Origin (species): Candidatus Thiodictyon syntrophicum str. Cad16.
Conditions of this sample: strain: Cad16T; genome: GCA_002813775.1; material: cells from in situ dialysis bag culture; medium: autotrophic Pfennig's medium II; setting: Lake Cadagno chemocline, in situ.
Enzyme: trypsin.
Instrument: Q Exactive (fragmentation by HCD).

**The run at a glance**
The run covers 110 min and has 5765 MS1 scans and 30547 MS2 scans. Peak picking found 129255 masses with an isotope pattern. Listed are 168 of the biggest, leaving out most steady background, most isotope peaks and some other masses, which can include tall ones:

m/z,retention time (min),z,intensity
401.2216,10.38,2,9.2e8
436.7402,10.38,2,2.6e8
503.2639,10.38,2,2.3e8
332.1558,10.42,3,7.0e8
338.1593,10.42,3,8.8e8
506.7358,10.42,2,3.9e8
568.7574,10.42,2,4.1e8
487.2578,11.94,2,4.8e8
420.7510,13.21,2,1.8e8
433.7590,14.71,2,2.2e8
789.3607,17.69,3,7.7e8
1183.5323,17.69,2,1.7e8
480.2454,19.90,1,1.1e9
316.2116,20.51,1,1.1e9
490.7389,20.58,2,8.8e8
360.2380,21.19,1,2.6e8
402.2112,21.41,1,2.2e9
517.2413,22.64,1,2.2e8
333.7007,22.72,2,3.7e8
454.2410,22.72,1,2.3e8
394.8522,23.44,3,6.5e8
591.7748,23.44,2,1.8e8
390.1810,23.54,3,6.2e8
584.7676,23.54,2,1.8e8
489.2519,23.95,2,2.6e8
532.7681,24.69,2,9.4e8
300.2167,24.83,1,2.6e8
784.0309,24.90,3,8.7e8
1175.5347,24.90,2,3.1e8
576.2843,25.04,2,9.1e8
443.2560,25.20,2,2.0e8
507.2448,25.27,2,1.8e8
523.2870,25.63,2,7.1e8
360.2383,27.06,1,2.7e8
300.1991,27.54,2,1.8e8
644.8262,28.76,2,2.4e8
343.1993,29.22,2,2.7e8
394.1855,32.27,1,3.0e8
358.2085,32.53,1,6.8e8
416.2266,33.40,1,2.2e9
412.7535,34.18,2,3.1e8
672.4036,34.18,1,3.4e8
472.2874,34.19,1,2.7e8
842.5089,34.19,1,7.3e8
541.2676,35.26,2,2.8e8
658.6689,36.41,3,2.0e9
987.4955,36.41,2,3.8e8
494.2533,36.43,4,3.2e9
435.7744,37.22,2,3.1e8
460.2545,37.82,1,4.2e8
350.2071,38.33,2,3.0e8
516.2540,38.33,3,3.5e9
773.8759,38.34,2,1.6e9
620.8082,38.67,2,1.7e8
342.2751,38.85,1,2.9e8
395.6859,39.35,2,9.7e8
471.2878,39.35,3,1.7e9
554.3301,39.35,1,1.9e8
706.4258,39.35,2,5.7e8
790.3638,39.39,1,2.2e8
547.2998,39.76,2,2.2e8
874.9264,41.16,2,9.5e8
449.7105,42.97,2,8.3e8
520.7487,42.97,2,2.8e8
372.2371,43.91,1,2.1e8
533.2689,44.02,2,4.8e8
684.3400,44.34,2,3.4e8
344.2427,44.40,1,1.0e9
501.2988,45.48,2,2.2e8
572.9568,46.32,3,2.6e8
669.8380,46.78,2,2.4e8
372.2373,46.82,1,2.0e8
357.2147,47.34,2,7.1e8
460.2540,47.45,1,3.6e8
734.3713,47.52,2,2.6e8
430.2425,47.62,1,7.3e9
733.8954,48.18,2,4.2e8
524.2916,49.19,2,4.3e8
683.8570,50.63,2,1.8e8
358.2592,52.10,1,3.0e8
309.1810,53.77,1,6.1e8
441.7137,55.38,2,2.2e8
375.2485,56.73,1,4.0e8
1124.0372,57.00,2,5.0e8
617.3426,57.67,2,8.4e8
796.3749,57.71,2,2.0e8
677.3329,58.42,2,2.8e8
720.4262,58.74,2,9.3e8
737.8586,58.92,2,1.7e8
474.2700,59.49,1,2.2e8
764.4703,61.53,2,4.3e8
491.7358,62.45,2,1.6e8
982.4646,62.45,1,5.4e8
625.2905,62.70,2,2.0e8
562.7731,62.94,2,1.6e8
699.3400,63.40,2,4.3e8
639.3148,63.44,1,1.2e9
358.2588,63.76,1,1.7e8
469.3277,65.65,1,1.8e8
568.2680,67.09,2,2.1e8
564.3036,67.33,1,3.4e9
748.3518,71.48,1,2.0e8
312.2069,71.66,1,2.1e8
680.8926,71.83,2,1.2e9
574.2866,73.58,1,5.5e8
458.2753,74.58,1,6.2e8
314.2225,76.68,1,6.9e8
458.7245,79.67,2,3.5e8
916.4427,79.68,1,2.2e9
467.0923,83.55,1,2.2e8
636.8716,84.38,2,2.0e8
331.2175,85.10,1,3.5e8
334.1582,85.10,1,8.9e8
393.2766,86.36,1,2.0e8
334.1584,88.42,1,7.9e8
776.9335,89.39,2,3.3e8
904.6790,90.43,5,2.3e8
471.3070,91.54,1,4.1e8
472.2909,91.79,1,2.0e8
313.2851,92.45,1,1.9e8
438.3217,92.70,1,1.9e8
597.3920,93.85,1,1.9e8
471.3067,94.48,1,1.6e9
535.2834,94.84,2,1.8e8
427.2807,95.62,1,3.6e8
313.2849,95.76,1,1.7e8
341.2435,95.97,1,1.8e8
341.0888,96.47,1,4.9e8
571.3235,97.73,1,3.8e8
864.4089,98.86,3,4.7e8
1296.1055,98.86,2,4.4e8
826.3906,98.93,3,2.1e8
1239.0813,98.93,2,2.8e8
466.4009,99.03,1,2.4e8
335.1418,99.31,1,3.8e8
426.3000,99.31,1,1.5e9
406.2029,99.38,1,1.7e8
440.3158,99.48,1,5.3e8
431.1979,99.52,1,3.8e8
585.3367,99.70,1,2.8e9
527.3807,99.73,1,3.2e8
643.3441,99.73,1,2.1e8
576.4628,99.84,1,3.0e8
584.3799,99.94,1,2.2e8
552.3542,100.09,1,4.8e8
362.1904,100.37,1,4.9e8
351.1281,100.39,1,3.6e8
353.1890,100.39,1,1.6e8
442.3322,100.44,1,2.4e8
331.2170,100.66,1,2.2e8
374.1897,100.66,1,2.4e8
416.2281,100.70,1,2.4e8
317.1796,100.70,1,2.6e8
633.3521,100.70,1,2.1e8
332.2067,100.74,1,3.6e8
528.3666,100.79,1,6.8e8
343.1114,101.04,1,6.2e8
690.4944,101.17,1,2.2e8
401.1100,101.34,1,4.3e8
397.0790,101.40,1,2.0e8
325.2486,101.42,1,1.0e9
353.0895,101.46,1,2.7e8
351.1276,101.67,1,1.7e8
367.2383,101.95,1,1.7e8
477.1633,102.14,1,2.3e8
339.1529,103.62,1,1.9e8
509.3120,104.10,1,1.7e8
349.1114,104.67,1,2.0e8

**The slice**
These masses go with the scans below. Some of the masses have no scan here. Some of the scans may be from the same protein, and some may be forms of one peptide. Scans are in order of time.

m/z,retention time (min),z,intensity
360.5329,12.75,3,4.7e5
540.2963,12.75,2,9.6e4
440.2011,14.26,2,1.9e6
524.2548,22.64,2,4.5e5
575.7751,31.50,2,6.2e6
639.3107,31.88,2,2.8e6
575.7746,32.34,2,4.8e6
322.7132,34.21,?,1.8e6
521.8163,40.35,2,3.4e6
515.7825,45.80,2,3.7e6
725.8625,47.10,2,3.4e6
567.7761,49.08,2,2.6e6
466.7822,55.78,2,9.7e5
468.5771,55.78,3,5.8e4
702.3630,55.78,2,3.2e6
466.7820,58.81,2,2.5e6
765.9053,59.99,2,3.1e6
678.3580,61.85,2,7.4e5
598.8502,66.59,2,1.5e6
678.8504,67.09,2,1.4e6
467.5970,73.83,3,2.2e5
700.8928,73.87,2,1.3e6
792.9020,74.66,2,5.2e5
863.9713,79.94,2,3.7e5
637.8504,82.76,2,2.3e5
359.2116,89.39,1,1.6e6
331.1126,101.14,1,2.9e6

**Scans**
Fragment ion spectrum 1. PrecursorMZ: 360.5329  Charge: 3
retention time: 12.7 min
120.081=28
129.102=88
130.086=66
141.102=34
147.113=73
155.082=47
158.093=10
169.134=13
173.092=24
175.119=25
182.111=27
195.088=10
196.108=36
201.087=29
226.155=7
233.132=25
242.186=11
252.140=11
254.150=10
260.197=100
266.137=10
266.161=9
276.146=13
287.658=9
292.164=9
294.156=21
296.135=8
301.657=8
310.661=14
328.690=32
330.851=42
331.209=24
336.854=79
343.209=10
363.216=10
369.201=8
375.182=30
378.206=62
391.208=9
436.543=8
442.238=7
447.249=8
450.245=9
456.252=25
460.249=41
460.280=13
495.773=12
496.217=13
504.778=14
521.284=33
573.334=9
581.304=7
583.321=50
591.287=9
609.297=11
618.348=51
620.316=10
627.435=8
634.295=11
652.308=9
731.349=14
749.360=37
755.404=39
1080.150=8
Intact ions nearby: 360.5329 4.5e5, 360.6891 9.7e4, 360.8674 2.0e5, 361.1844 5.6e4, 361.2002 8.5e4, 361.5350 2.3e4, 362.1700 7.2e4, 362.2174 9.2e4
Peaks accounted for:
129.102,y1-H2O
130.086,y1-NH3
141.102,a2
147.113,y1
242.186,y2-H2O
254.150,internal PGV
260.197,y2
294.156,internal GVH
296.135,internal HGT
301.657,b7-H2O 2+
310.661,b7 2+
336.854,y10 3+
369.201,y7-H2O 2+
378.206,y7 2+
391.208,internal PGVH
447.249,y9-H2O 2+
456.252,y9 2+
460.280,y4
495.773,y10-H2O 2+
504.778,y10 2+
618.348,y6
620.316,b7
755.404,y7
ID: APGVHGTAELK 0.98

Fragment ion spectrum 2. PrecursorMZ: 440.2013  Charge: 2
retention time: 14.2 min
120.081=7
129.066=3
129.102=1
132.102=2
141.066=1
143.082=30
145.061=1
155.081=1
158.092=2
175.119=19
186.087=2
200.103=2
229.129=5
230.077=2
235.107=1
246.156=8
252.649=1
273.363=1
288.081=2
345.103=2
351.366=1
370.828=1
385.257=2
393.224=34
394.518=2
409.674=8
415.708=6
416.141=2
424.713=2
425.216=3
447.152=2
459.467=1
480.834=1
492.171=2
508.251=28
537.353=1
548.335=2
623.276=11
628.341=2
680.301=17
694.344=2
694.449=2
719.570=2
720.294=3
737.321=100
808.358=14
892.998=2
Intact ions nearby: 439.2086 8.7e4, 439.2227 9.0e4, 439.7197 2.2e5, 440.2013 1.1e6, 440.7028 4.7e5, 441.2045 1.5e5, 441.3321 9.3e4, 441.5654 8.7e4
Peaks accounted for:
120.081,immonium F
129.066,internal AG
143.082,b2
158.092,y1-NH3
175.119,y1
186.087,internal AGG
200.103,b3
229.129,y2-NH3
230.077,internal GGD
246.156,y2
288.081,internal GDD
345.103,internal GGDD
393.224,y3
508.251,y4
623.276,y5
680.301,y6
720.294,y7-NH3
737.321,y7
808.358,y8
ID: AAGGDDFAR 0.99

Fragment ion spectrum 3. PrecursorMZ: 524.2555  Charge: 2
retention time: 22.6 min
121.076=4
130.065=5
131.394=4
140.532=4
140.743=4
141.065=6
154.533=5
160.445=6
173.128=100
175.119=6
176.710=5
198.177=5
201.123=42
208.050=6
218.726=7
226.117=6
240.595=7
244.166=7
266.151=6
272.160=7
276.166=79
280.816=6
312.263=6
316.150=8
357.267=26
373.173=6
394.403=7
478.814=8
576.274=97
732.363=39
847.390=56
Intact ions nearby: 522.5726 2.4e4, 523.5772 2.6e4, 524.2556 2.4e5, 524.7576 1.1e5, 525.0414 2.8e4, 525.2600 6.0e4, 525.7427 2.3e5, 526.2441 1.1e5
Peaks accounted for:
173.128,a2
175.119,y1
201.123,b2
276.166,y2
316.150,b3
373.173,b4
576.274,y6
732.363,y8
847.390,y9
ID: SLDGVGGADTR 0.99

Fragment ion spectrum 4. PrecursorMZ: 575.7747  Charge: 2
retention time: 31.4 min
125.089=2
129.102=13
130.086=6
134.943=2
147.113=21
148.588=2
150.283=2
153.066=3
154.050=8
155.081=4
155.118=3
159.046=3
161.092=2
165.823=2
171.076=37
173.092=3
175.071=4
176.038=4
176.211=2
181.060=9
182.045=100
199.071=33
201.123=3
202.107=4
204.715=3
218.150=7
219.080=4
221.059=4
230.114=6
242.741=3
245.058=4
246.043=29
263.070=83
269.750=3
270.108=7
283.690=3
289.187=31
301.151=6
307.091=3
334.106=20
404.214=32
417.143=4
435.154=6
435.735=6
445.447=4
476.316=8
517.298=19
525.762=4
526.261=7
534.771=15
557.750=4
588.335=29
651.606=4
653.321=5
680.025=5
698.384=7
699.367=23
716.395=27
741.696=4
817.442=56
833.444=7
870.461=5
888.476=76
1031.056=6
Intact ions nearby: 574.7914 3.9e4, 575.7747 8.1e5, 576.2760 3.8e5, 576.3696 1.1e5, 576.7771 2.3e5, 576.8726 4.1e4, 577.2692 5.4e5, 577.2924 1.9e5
Peaks accounted for:
129.102,y1-H2O
130.086,y1-NH3
147.113,y1
155.081,internal AT-H2O
173.092,internal AT
199.071,b2-CH4SO
201.123,y2-NH3
218.150,y2
219.080,internal M[+15.9949]A
230.114,internal TQ
245.058,b2-H2O
263.070,b2
270.108,b3-CH4SO
289.187,y3
301.151,internal ATQ
334.106,b3
404.214,y4
417.143,b4-H2O
435.154,b4
435.735,y9-H2O 2+
517.298,y5
588.335,y6
698.384,y7-H2O
699.367,y7-NH3
716.395,y7
817.442,y8
870.461,y9-H2O
888.476,y9
ID: DM[+15.9949]ATQALDAAK 0.99

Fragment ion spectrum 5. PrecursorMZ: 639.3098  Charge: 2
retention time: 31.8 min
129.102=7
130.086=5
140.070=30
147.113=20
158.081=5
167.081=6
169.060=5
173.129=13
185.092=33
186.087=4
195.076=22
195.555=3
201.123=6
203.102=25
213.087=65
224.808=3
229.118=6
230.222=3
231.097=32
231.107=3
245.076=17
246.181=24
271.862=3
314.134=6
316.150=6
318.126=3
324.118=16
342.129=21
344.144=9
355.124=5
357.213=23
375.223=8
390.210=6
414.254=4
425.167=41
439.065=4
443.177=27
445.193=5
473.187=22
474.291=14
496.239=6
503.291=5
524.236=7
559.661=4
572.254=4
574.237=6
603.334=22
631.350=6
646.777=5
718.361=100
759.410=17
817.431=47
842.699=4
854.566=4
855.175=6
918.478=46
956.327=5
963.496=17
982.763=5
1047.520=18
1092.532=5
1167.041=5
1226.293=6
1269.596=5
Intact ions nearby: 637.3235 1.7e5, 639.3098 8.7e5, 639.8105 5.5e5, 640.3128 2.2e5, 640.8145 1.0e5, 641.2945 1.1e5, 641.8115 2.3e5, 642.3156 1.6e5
Peaks accounted for:
129.102,y1-H2O
130.086,y1-NH3
147.113,y1
173.129,internal TV-CO
201.123,internal TV
203.102,a2
213.087,b2-H2O
229.118,internal EV
231.097,b2
245.076,internal DE
246.181,y2
316.150,internal TVD
342.129,b3-H2O
344.144,internal VDE
357.213,y3-H2O
375.223,y3
443.177,b4-H2O
445.193,internal ETVD
473.187,internal DEVE
474.291,y4
603.334,y5
718.361,y6
817.431,y7
918.478,y8
1047.520,y9
ID: ETETVDEVEVK 0.99

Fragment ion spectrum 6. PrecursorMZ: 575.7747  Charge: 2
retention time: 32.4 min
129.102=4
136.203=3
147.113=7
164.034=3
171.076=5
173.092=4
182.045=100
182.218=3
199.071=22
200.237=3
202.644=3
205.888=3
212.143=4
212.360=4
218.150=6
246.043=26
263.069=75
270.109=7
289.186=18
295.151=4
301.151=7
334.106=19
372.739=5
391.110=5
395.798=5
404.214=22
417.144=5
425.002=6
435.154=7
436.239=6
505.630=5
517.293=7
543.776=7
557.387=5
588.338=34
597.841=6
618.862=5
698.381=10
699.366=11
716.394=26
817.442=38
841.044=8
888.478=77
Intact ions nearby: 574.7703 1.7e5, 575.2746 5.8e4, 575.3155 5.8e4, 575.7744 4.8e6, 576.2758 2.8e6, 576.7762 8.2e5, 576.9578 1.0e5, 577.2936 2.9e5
Same precursor as scan 4. Shared peaks include scan 4's y2, y3, y4, y5, y6, y7, y8 and y9.
Peaks accounted for:
129.102,y1-H2O
147.113,y1
173.092,internal AT
199.071,b2-CH4SO
218.150,y2
263.069,b2
270.109,b3-CH4SO
289.186,y3
301.151,internal ATQ
334.106,b3
404.214,y4
417.144,b4-H2O
435.154,b4
517.293,y5
543.776,p-CH4SO 2+
588.338,y6
698.381,y7-H2O
699.366,y7-NH3
716.394,y7
817.442,y8
888.478,y9
ID: DM[+15.9949]ATQALDAAK 0.99

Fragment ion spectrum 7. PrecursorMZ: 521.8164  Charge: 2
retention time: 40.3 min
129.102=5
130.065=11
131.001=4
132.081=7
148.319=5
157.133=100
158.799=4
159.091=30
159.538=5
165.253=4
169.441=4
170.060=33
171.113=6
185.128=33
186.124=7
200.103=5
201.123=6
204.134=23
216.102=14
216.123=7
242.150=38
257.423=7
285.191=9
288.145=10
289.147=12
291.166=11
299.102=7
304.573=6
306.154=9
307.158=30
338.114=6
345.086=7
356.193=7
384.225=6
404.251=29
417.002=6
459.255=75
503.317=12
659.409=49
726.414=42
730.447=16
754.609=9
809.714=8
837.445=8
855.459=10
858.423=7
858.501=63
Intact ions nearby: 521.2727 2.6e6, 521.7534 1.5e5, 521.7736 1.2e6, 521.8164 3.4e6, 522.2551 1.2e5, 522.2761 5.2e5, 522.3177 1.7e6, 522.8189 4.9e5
Peaks accounted for:
129.102,y1-H2O
157.133,a2
171.113,internal LG
185.128,b2
186.124,y2-H2O
200.103,internal GAA
201.123,internal VT
204.134,y2
242.150,b3
285.191,y3-H2O
384.225,b5
404.251,y4
503.317,y5
659.409,y7
730.447,y8
858.501,y10
ID: ALGAAGVVTVGK 0.99
Likely interfering peptide: WEGPLPASGK (2+), giving y3 291.166, y5 459.255, y8 726.414, y9 855.459

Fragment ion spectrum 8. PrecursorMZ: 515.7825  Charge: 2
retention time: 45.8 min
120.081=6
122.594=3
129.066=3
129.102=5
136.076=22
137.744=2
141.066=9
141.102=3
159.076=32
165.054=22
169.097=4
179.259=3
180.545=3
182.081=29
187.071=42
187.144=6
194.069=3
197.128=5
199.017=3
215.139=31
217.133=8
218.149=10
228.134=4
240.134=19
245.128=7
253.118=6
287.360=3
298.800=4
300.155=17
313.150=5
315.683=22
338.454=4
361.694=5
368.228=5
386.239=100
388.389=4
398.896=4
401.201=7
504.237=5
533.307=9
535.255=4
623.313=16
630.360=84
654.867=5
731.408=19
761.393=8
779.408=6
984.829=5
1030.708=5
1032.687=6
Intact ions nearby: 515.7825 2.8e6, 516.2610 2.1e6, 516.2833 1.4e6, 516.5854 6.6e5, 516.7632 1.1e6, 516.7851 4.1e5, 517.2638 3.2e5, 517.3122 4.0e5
Peaks accounted for:
120.081,immonium F
129.102,y1-H2O
141.102,internal PA-CO
159.076,a2
169.097,internal PA
187.071,b2
187.144,internal LT-CO
197.128,internal LT-H2O
215.139,internal LT
217.133,internal PF-CO
218.149,y2
240.134,internal PAA
245.128,internal PF
300.155,b3
315.683,y6 2+
368.228,y4-H2O
386.239,y4
401.201,b4
533.307,y5
630.360,y6
731.408,y7
ID: GELTPFPAAK 0.99

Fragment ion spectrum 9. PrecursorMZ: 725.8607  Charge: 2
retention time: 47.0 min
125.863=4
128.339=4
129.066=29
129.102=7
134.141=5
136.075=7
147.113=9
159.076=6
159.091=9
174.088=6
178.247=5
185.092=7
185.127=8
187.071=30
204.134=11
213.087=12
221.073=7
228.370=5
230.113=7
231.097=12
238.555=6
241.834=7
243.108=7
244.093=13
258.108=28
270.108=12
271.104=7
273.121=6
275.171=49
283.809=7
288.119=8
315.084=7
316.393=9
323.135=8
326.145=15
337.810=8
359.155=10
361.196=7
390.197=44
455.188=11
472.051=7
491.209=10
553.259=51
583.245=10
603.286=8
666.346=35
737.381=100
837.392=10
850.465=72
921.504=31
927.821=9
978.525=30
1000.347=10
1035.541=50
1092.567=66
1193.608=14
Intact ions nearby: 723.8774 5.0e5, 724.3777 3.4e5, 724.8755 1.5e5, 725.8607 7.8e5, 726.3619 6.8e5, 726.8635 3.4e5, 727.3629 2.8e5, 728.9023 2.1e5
Peaks accounted for:
129.066,b2
129.102,y1-H2O
136.075,immonium Y
147.113,y1
159.076,internal TG
185.127,internal AI
187.071,internal GE
204.134,y2
213.087,internal ET-H2O
230.113,a3
231.097,internal ET
243.108,internal GGGA
244.093,internal DAG
258.108,b3
270.108,internal GET-H2O
273.121,internal TGGG
275.171,y3
288.119,internal GET
359.155,b4
390.197,y4
455.188,b6-H2O
553.259,y5
583.245,b8-H2O
666.346,y6
737.381,y7
850.465,y8
921.504,y9
978.525,y10
1035.541,y11
1092.567,y12
1193.608,y13
ID: AGETGGGAIALYDAGK 0.99

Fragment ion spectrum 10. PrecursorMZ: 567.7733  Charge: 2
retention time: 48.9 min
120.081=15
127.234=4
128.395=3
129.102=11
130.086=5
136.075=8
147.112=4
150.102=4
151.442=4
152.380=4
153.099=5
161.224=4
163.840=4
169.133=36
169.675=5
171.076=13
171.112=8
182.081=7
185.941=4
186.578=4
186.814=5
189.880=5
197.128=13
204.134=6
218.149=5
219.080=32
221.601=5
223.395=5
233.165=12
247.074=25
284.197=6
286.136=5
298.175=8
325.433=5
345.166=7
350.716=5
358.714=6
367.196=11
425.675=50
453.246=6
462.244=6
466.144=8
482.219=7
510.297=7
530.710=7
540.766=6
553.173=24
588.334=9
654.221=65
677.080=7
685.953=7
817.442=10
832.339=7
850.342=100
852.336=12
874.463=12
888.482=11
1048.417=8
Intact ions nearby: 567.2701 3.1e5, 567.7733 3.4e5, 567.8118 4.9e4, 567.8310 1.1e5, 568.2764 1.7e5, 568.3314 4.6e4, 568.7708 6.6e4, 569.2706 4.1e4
Against scan 4, this peptide measures about 16.00 Da lighter. Shared peaks include that scan's y1, y2, y6, y8 and y9. Moved by the same mass: that scan's b2 to 247.074.
Peaks accounted for:
129.102,y1-H2O
130.086,y1-NH3
147.112,y1
218.149,y2
219.080,a2
247.074,b2
588.334,y6
817.442,y8
888.482,y9
ID: DMATQALDAAK 0.90

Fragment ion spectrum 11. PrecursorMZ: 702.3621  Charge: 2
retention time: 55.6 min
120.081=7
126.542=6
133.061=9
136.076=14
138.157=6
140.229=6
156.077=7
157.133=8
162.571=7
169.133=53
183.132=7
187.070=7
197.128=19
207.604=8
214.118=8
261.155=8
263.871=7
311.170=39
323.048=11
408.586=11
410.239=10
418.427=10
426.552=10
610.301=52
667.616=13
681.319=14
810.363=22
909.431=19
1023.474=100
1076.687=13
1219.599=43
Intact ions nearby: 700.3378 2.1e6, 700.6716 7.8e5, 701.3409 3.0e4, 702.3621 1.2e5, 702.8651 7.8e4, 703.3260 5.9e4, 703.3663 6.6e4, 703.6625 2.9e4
Peaks accounted for:
136.076,immonium Y
157.133,a2
169.133,internal PV-CO
197.128,internal PV
214.118,internal VN
311.170,internal PVN
410.239,internal PVNV
610.301,y10 2+
681.319,y5
810.363,y6
909.431,y7
1023.474,y8
1219.599,y10
ID: AIPVNVEYDVER 0.90

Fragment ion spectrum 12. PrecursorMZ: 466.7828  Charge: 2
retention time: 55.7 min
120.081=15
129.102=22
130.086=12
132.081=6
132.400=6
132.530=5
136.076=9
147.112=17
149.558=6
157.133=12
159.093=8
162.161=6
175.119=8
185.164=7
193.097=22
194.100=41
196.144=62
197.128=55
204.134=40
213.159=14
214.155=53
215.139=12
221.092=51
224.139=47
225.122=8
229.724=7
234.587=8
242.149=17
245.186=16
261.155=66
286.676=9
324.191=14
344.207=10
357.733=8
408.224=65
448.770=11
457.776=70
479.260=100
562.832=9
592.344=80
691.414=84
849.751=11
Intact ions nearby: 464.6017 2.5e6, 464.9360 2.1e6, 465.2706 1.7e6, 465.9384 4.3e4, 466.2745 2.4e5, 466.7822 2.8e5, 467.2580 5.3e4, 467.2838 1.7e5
Peaks accounted for:
120.081,immonium F
129.102,y1-H2O
130.086,y1-NH3
147.112,y1
185.164,internal LV-CO
204.134,y2
213.159,internal LV
214.155,a2
224.139,b2-H2O
225.122,b2-NH3
242.149,b2
261.155,y3
324.191,b3-NH3
408.224,y4
457.776,p-H2O 2+
479.260,y5
592.344,y6
691.414,y7
ID: QLVLAFGGK 0.99

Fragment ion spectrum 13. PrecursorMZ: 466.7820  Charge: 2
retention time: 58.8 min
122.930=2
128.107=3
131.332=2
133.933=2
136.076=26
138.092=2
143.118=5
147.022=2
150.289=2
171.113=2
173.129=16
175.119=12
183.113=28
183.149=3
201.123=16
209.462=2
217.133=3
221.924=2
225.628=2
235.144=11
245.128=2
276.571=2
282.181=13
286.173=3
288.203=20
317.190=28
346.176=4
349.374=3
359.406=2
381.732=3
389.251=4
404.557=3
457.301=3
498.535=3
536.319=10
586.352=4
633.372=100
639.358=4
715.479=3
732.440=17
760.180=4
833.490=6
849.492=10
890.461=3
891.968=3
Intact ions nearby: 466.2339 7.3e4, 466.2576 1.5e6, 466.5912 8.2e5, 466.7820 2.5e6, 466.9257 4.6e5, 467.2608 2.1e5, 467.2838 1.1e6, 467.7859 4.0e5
Peaks accounted for:
173.129,a2
175.119,y1
183.113,b2-H2O
201.123,b2
217.133,internal PF-CO
245.128,internal PF
282.181,b3-H2O
288.203,y2
317.190,y5 2+
346.176,internal PFT
389.251,y3
536.319,y4
633.372,y5
732.440,y6
833.490,y7
ID: VTVPFTIR 0.99

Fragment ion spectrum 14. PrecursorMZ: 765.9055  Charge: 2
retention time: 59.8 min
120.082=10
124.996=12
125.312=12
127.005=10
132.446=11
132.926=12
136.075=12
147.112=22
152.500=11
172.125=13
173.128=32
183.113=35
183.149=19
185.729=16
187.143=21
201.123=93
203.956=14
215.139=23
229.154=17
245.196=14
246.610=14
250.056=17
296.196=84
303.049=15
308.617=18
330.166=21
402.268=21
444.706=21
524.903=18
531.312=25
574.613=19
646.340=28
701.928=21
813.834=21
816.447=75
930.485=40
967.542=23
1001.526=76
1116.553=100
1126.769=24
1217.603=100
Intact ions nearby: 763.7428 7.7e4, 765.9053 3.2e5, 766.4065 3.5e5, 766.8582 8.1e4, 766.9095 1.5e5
Peaks accounted for:
147.112,y1
173.128,a2
183.113,b2-H2O
187.143,internal TL-CO
201.123,b2
215.139,internal TL
296.196,b3-H2O
330.166,internal LTD
402.268,y4
531.312,y5
646.340,y6
816.447,y8
930.485,y9
1001.526,y10
1116.553,y11
1217.603,y12
ID: VTLTDANGLDEAALK 0.99

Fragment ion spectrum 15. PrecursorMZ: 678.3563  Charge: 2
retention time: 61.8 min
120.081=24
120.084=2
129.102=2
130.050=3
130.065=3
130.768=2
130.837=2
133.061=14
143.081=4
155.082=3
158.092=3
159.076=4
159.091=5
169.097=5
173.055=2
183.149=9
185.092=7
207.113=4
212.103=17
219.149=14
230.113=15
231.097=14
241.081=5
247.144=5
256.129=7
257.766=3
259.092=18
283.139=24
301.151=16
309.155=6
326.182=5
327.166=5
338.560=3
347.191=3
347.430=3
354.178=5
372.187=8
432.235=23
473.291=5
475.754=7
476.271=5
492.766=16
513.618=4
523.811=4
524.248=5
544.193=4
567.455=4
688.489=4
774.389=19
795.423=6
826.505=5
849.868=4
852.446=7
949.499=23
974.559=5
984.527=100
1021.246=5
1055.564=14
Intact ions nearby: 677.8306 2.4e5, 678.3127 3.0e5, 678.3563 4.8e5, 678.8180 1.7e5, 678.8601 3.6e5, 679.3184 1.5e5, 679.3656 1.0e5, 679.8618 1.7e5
Peaks accounted for:
143.081,b2
158.092,y1-NH3
159.076,internal AS
159.091,immonium W
169.097,internal AP
212.103,b3-H2O
230.113,b3
283.139,b4-H2O
301.151,b4
327.166,internal SAAP
354.178,b5-H2O
372.187,b5
432.235,y3
492.766,y9 2+
774.389,y7
984.527,y9
1055.564,y10
ID: AASAAPLGVADWAR 0.90

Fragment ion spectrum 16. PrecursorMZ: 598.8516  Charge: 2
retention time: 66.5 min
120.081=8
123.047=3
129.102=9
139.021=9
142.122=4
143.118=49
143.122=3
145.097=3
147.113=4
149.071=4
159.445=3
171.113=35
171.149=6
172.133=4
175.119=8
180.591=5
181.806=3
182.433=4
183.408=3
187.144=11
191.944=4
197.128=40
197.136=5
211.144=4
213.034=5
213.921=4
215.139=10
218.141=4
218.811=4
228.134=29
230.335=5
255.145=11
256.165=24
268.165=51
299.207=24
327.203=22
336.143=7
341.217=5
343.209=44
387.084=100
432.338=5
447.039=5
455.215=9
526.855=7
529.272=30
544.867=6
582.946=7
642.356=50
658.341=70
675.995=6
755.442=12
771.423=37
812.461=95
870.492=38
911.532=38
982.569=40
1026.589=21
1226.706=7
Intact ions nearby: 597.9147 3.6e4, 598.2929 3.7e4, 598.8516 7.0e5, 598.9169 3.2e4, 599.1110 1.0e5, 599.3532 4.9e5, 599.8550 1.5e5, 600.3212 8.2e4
Peaks accounted for:
143.118,internal AV-CO
171.113,internal AV
175.119,y1
187.144,a2
197.128,b2-H2O
215.139,b2
228.134,internal AVG
255.145,y2-NH3
268.165,b3-H2O
341.217,internal AVGL
343.209,y3
529.272,y5
642.356,y6
755.442,y7
812.461,y8
911.532,y9
982.569,y10
ID: ITAVGLLADAPR 0.99

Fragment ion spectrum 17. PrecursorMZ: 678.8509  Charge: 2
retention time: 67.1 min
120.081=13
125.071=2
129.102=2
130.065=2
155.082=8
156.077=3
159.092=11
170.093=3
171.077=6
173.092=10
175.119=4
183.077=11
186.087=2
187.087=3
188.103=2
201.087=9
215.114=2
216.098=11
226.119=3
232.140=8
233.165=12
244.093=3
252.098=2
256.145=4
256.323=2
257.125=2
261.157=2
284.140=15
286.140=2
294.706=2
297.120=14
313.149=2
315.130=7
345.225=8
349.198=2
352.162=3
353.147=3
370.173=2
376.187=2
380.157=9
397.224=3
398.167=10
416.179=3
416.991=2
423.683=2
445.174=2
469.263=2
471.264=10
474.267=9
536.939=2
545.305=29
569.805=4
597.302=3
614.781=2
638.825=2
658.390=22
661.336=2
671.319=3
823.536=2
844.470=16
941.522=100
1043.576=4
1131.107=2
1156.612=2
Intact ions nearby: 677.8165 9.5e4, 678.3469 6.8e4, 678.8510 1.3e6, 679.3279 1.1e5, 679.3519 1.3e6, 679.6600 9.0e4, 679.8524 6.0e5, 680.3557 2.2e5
Peaks accounted for:
159.092,immonium W
173.092,a2
175.119,y1
183.077,b2-H2O
186.087,internal AN
188.103,internal NT-CO
201.087,b2
215.114,y2-NH3
216.098,internal NT
232.140,y2
256.145,internal PW-CO
284.140,internal PW
297.120,b3-H2O
313.149,internal NTP
315.130,b3
345.225,y3
397.224,internal PWI
398.167,b4-H2O
416.179,b4
471.264,y8 2+
474.267,y4
545.305,y5
569.805,y10-H2O 2+
597.302,internal PWIAE
658.390,y6
844.470,y7
941.522,y8
1156.612,y10
ID: EANTPWIAEIGR 0.99

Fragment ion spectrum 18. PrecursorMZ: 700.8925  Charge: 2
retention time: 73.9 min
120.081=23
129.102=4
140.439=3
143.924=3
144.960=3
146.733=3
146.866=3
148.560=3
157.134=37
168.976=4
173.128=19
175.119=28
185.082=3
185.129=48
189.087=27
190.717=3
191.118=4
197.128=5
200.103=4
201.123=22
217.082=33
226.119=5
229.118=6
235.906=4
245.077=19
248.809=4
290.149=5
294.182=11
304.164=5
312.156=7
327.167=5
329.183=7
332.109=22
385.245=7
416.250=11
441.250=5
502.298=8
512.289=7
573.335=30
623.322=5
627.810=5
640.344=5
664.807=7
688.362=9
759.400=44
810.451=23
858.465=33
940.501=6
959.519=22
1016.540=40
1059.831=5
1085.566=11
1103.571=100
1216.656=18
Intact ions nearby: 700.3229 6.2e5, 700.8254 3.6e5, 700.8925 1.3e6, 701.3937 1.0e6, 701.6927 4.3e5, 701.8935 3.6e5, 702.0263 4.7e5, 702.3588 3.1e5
Peaks accounted for:
157.134,a2
173.128,internal IS-CO
175.119,y1
185.129,b2
201.123,internal IS
229.118,internal LD
290.149,y2
329.183,internal GTVA
385.245,b4
502.298,y4
573.335,y5
688.362,y6
759.400,y7
858.465,y8
959.519,y9
1016.540,y10
1085.566,y11-H2O
1103.571,y11
1216.656,y12
ID: ALISGTVADAVLDR 0.99
Likely interfering peptide: SEDEEGLQAFFK (2+), giving b2 217.082, y2 294.182, b3 332.109, y3 441.250, y4 512.289, y5 640.344, y7 810.451

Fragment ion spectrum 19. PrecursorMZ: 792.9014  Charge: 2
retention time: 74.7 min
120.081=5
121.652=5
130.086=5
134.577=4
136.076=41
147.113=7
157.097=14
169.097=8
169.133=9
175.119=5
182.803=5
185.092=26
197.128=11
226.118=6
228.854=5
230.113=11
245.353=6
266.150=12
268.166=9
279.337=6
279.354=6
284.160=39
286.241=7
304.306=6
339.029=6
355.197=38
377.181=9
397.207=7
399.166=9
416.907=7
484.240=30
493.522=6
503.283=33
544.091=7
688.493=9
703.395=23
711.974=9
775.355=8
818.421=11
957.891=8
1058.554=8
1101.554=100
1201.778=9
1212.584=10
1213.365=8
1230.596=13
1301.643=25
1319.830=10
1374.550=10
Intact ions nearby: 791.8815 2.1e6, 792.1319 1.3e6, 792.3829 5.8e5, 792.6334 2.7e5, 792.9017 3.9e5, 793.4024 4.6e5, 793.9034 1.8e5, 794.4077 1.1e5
Peaks accounted for:
130.086,y1-NH3
147.113,y1
157.097,a2
169.133,internal PV-CO
185.092,b2
197.128,internal PV
266.150,b3-H2O
268.166,internal PVA
284.160,b3
355.197,b4
397.207,internal PVAE
399.166,internal PWD
484.240,b5
503.283,y5
703.395,y7
818.421,y8
1101.554,y10
1212.584,y11-H2O
1230.596,y11
1301.643,y12
ID: SPVAEPWDSIGLADK 0.99

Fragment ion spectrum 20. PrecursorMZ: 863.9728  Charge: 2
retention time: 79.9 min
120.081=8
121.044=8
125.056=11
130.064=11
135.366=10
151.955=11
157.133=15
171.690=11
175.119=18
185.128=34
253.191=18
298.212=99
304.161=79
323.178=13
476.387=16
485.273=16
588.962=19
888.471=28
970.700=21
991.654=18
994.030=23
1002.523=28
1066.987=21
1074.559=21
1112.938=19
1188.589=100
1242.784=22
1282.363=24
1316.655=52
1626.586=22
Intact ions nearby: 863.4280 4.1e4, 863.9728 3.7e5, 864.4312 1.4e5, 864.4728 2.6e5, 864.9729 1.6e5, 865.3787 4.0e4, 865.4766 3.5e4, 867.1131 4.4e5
Peaks accounted for:
157.133,a2
175.119,y1
185.128,b2
298.212,b3
304.161,y2
888.471,y8
1002.523,y9
1188.589,y11
1316.655,y12
ID: LALLQDANTALAIDER 0.99

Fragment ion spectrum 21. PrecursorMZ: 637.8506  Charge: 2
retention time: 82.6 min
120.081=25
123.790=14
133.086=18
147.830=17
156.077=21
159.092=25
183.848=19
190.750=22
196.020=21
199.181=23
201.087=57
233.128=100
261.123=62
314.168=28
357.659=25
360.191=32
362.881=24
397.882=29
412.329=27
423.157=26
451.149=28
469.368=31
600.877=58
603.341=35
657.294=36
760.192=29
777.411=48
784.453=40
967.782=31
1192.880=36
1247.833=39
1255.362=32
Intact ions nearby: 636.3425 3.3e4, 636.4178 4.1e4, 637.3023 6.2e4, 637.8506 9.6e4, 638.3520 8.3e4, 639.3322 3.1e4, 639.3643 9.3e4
Peaks accounted for:
159.092,immonium W
201.087,b2
314.168,b3
777.411,y6
ID: AELIALM[+15.9949]WVGR 0.40

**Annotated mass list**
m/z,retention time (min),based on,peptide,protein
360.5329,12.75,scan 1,APGVHGTAELK,DUF7379 domain-containing protein (A0A2K8U287)
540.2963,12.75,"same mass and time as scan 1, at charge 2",APGVHGTAELK,DUF7379 domain-containing protein (A0A2K8U287)
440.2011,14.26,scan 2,AAGGDDFAR,PTS glucose transporter subunit IIB (A0A2K8UA31)
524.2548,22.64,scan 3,SLDGVGGADTR,Peptidase C69 (A0A2K8U9Z3)
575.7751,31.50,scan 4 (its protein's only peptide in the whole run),DM[+15.9949]ATQALDAAK,Uncharacterized protein (A0A2K8UHS5) (rests on one peptide)
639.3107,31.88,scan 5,ETETVDEVEVK,PTS glucose transporter subunit IIB (A0A2K8UA31)
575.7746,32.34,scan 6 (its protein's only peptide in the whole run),DM[+15.9949]ATQALDAAK,Uncharacterized protein (A0A2K8UHS5) (rests on one peptide)
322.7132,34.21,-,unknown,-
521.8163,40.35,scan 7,ALGAAGVVTVGK,PTS glucose transporter subunit IIB (A0A2K8UA31)
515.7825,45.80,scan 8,GELTPFPAAK,PTS glucose transporter subunit IIB (A0A2K8UA31)
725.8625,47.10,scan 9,AGETGGGAIALYDAGK,PTS glucose transporter subunit IIB (A0A2K8UA31)
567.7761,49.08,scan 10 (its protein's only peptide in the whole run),DMATQALDAAK,Uncharacterized protein (A0A2K8UHS5) (rests on one peptide)
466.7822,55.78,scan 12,QLVLAFGGK,PTS glucose transporter subunit IIB (A0A2K8UA31)
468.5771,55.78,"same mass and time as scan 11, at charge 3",AIPVNVEYDVER,PTS glucose transporter subunit IIB (A0A2K8UA31)
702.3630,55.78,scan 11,AIPVNVEYDVER,PTS glucose transporter subunit IIB (A0A2K8UA31)
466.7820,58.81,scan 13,VTVPFTIR,PTS glucose transporter subunit IIB (A0A2K8UA31)
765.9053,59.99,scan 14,VTLTDANGLDEAALK,PTS glucose transporter subunit IIB (A0A2K8UA31)
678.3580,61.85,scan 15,AASAAPLGVADWAR,DUF7379 domain-containing protein (A0A2K8U287)
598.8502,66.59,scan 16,ITAVGLLADAPR,Peptidase C69 (A0A2K8U9Z3)
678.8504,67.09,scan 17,EANTPWIAEIGR,PTS glucose transporter subunit IIB (A0A2K8UA31)
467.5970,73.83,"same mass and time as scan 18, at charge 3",ALISGTVADAVLDR,DUF7379 domain-containing protein (A0A2K8U287)
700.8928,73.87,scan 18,ALISGTVADAVLDR,DUF7379 domain-containing protein (A0A2K8U287)
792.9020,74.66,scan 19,SPVAEPWDSIGLADK,Peptidase C69 (A0A2K8U9Z3)
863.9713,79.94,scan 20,LALLQDANTALAIDER,Peptidase C69 (A0A2K8U9Z3)
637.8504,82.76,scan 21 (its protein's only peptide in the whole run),AELIALM[+15.9949]WVGR (only a guess),"DUF3775 domain-containing protein (A0A2K8U5N1), if the peptide is right (rests on one peptide)"
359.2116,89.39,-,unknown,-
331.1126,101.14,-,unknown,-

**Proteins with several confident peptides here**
- Scans 1, 15 and 18: 3 peptides of DUF7379 domain-containing protein (THSYN_01120, A0A2K8U287, Candidatus Thiodictyon). These scans cover residues 21-31, 214-227 and 431-444 of its 507 residues.
- Scans 2, 5, 7, 8, 9, 11, 12, 13, 14 and 17: 10 peptides of PTS glucose transporter subunit IIB (THSYN_16770, A0A2K8UA31, Candidatus Thiodictyon). These scans cover residues 44-55, 128-139, 170-203, 491-519, 549-560 and 645-659 of its 695 residues.
- Scans 3, 16, 19 and 20: 4 peptides of Peptidase C69 (THSYN_13485, A0A2K8U9Z3, Candidatus Thiodictyon). These scans cover residues 110-140, 205-216 and 432-442 of its 480 residues.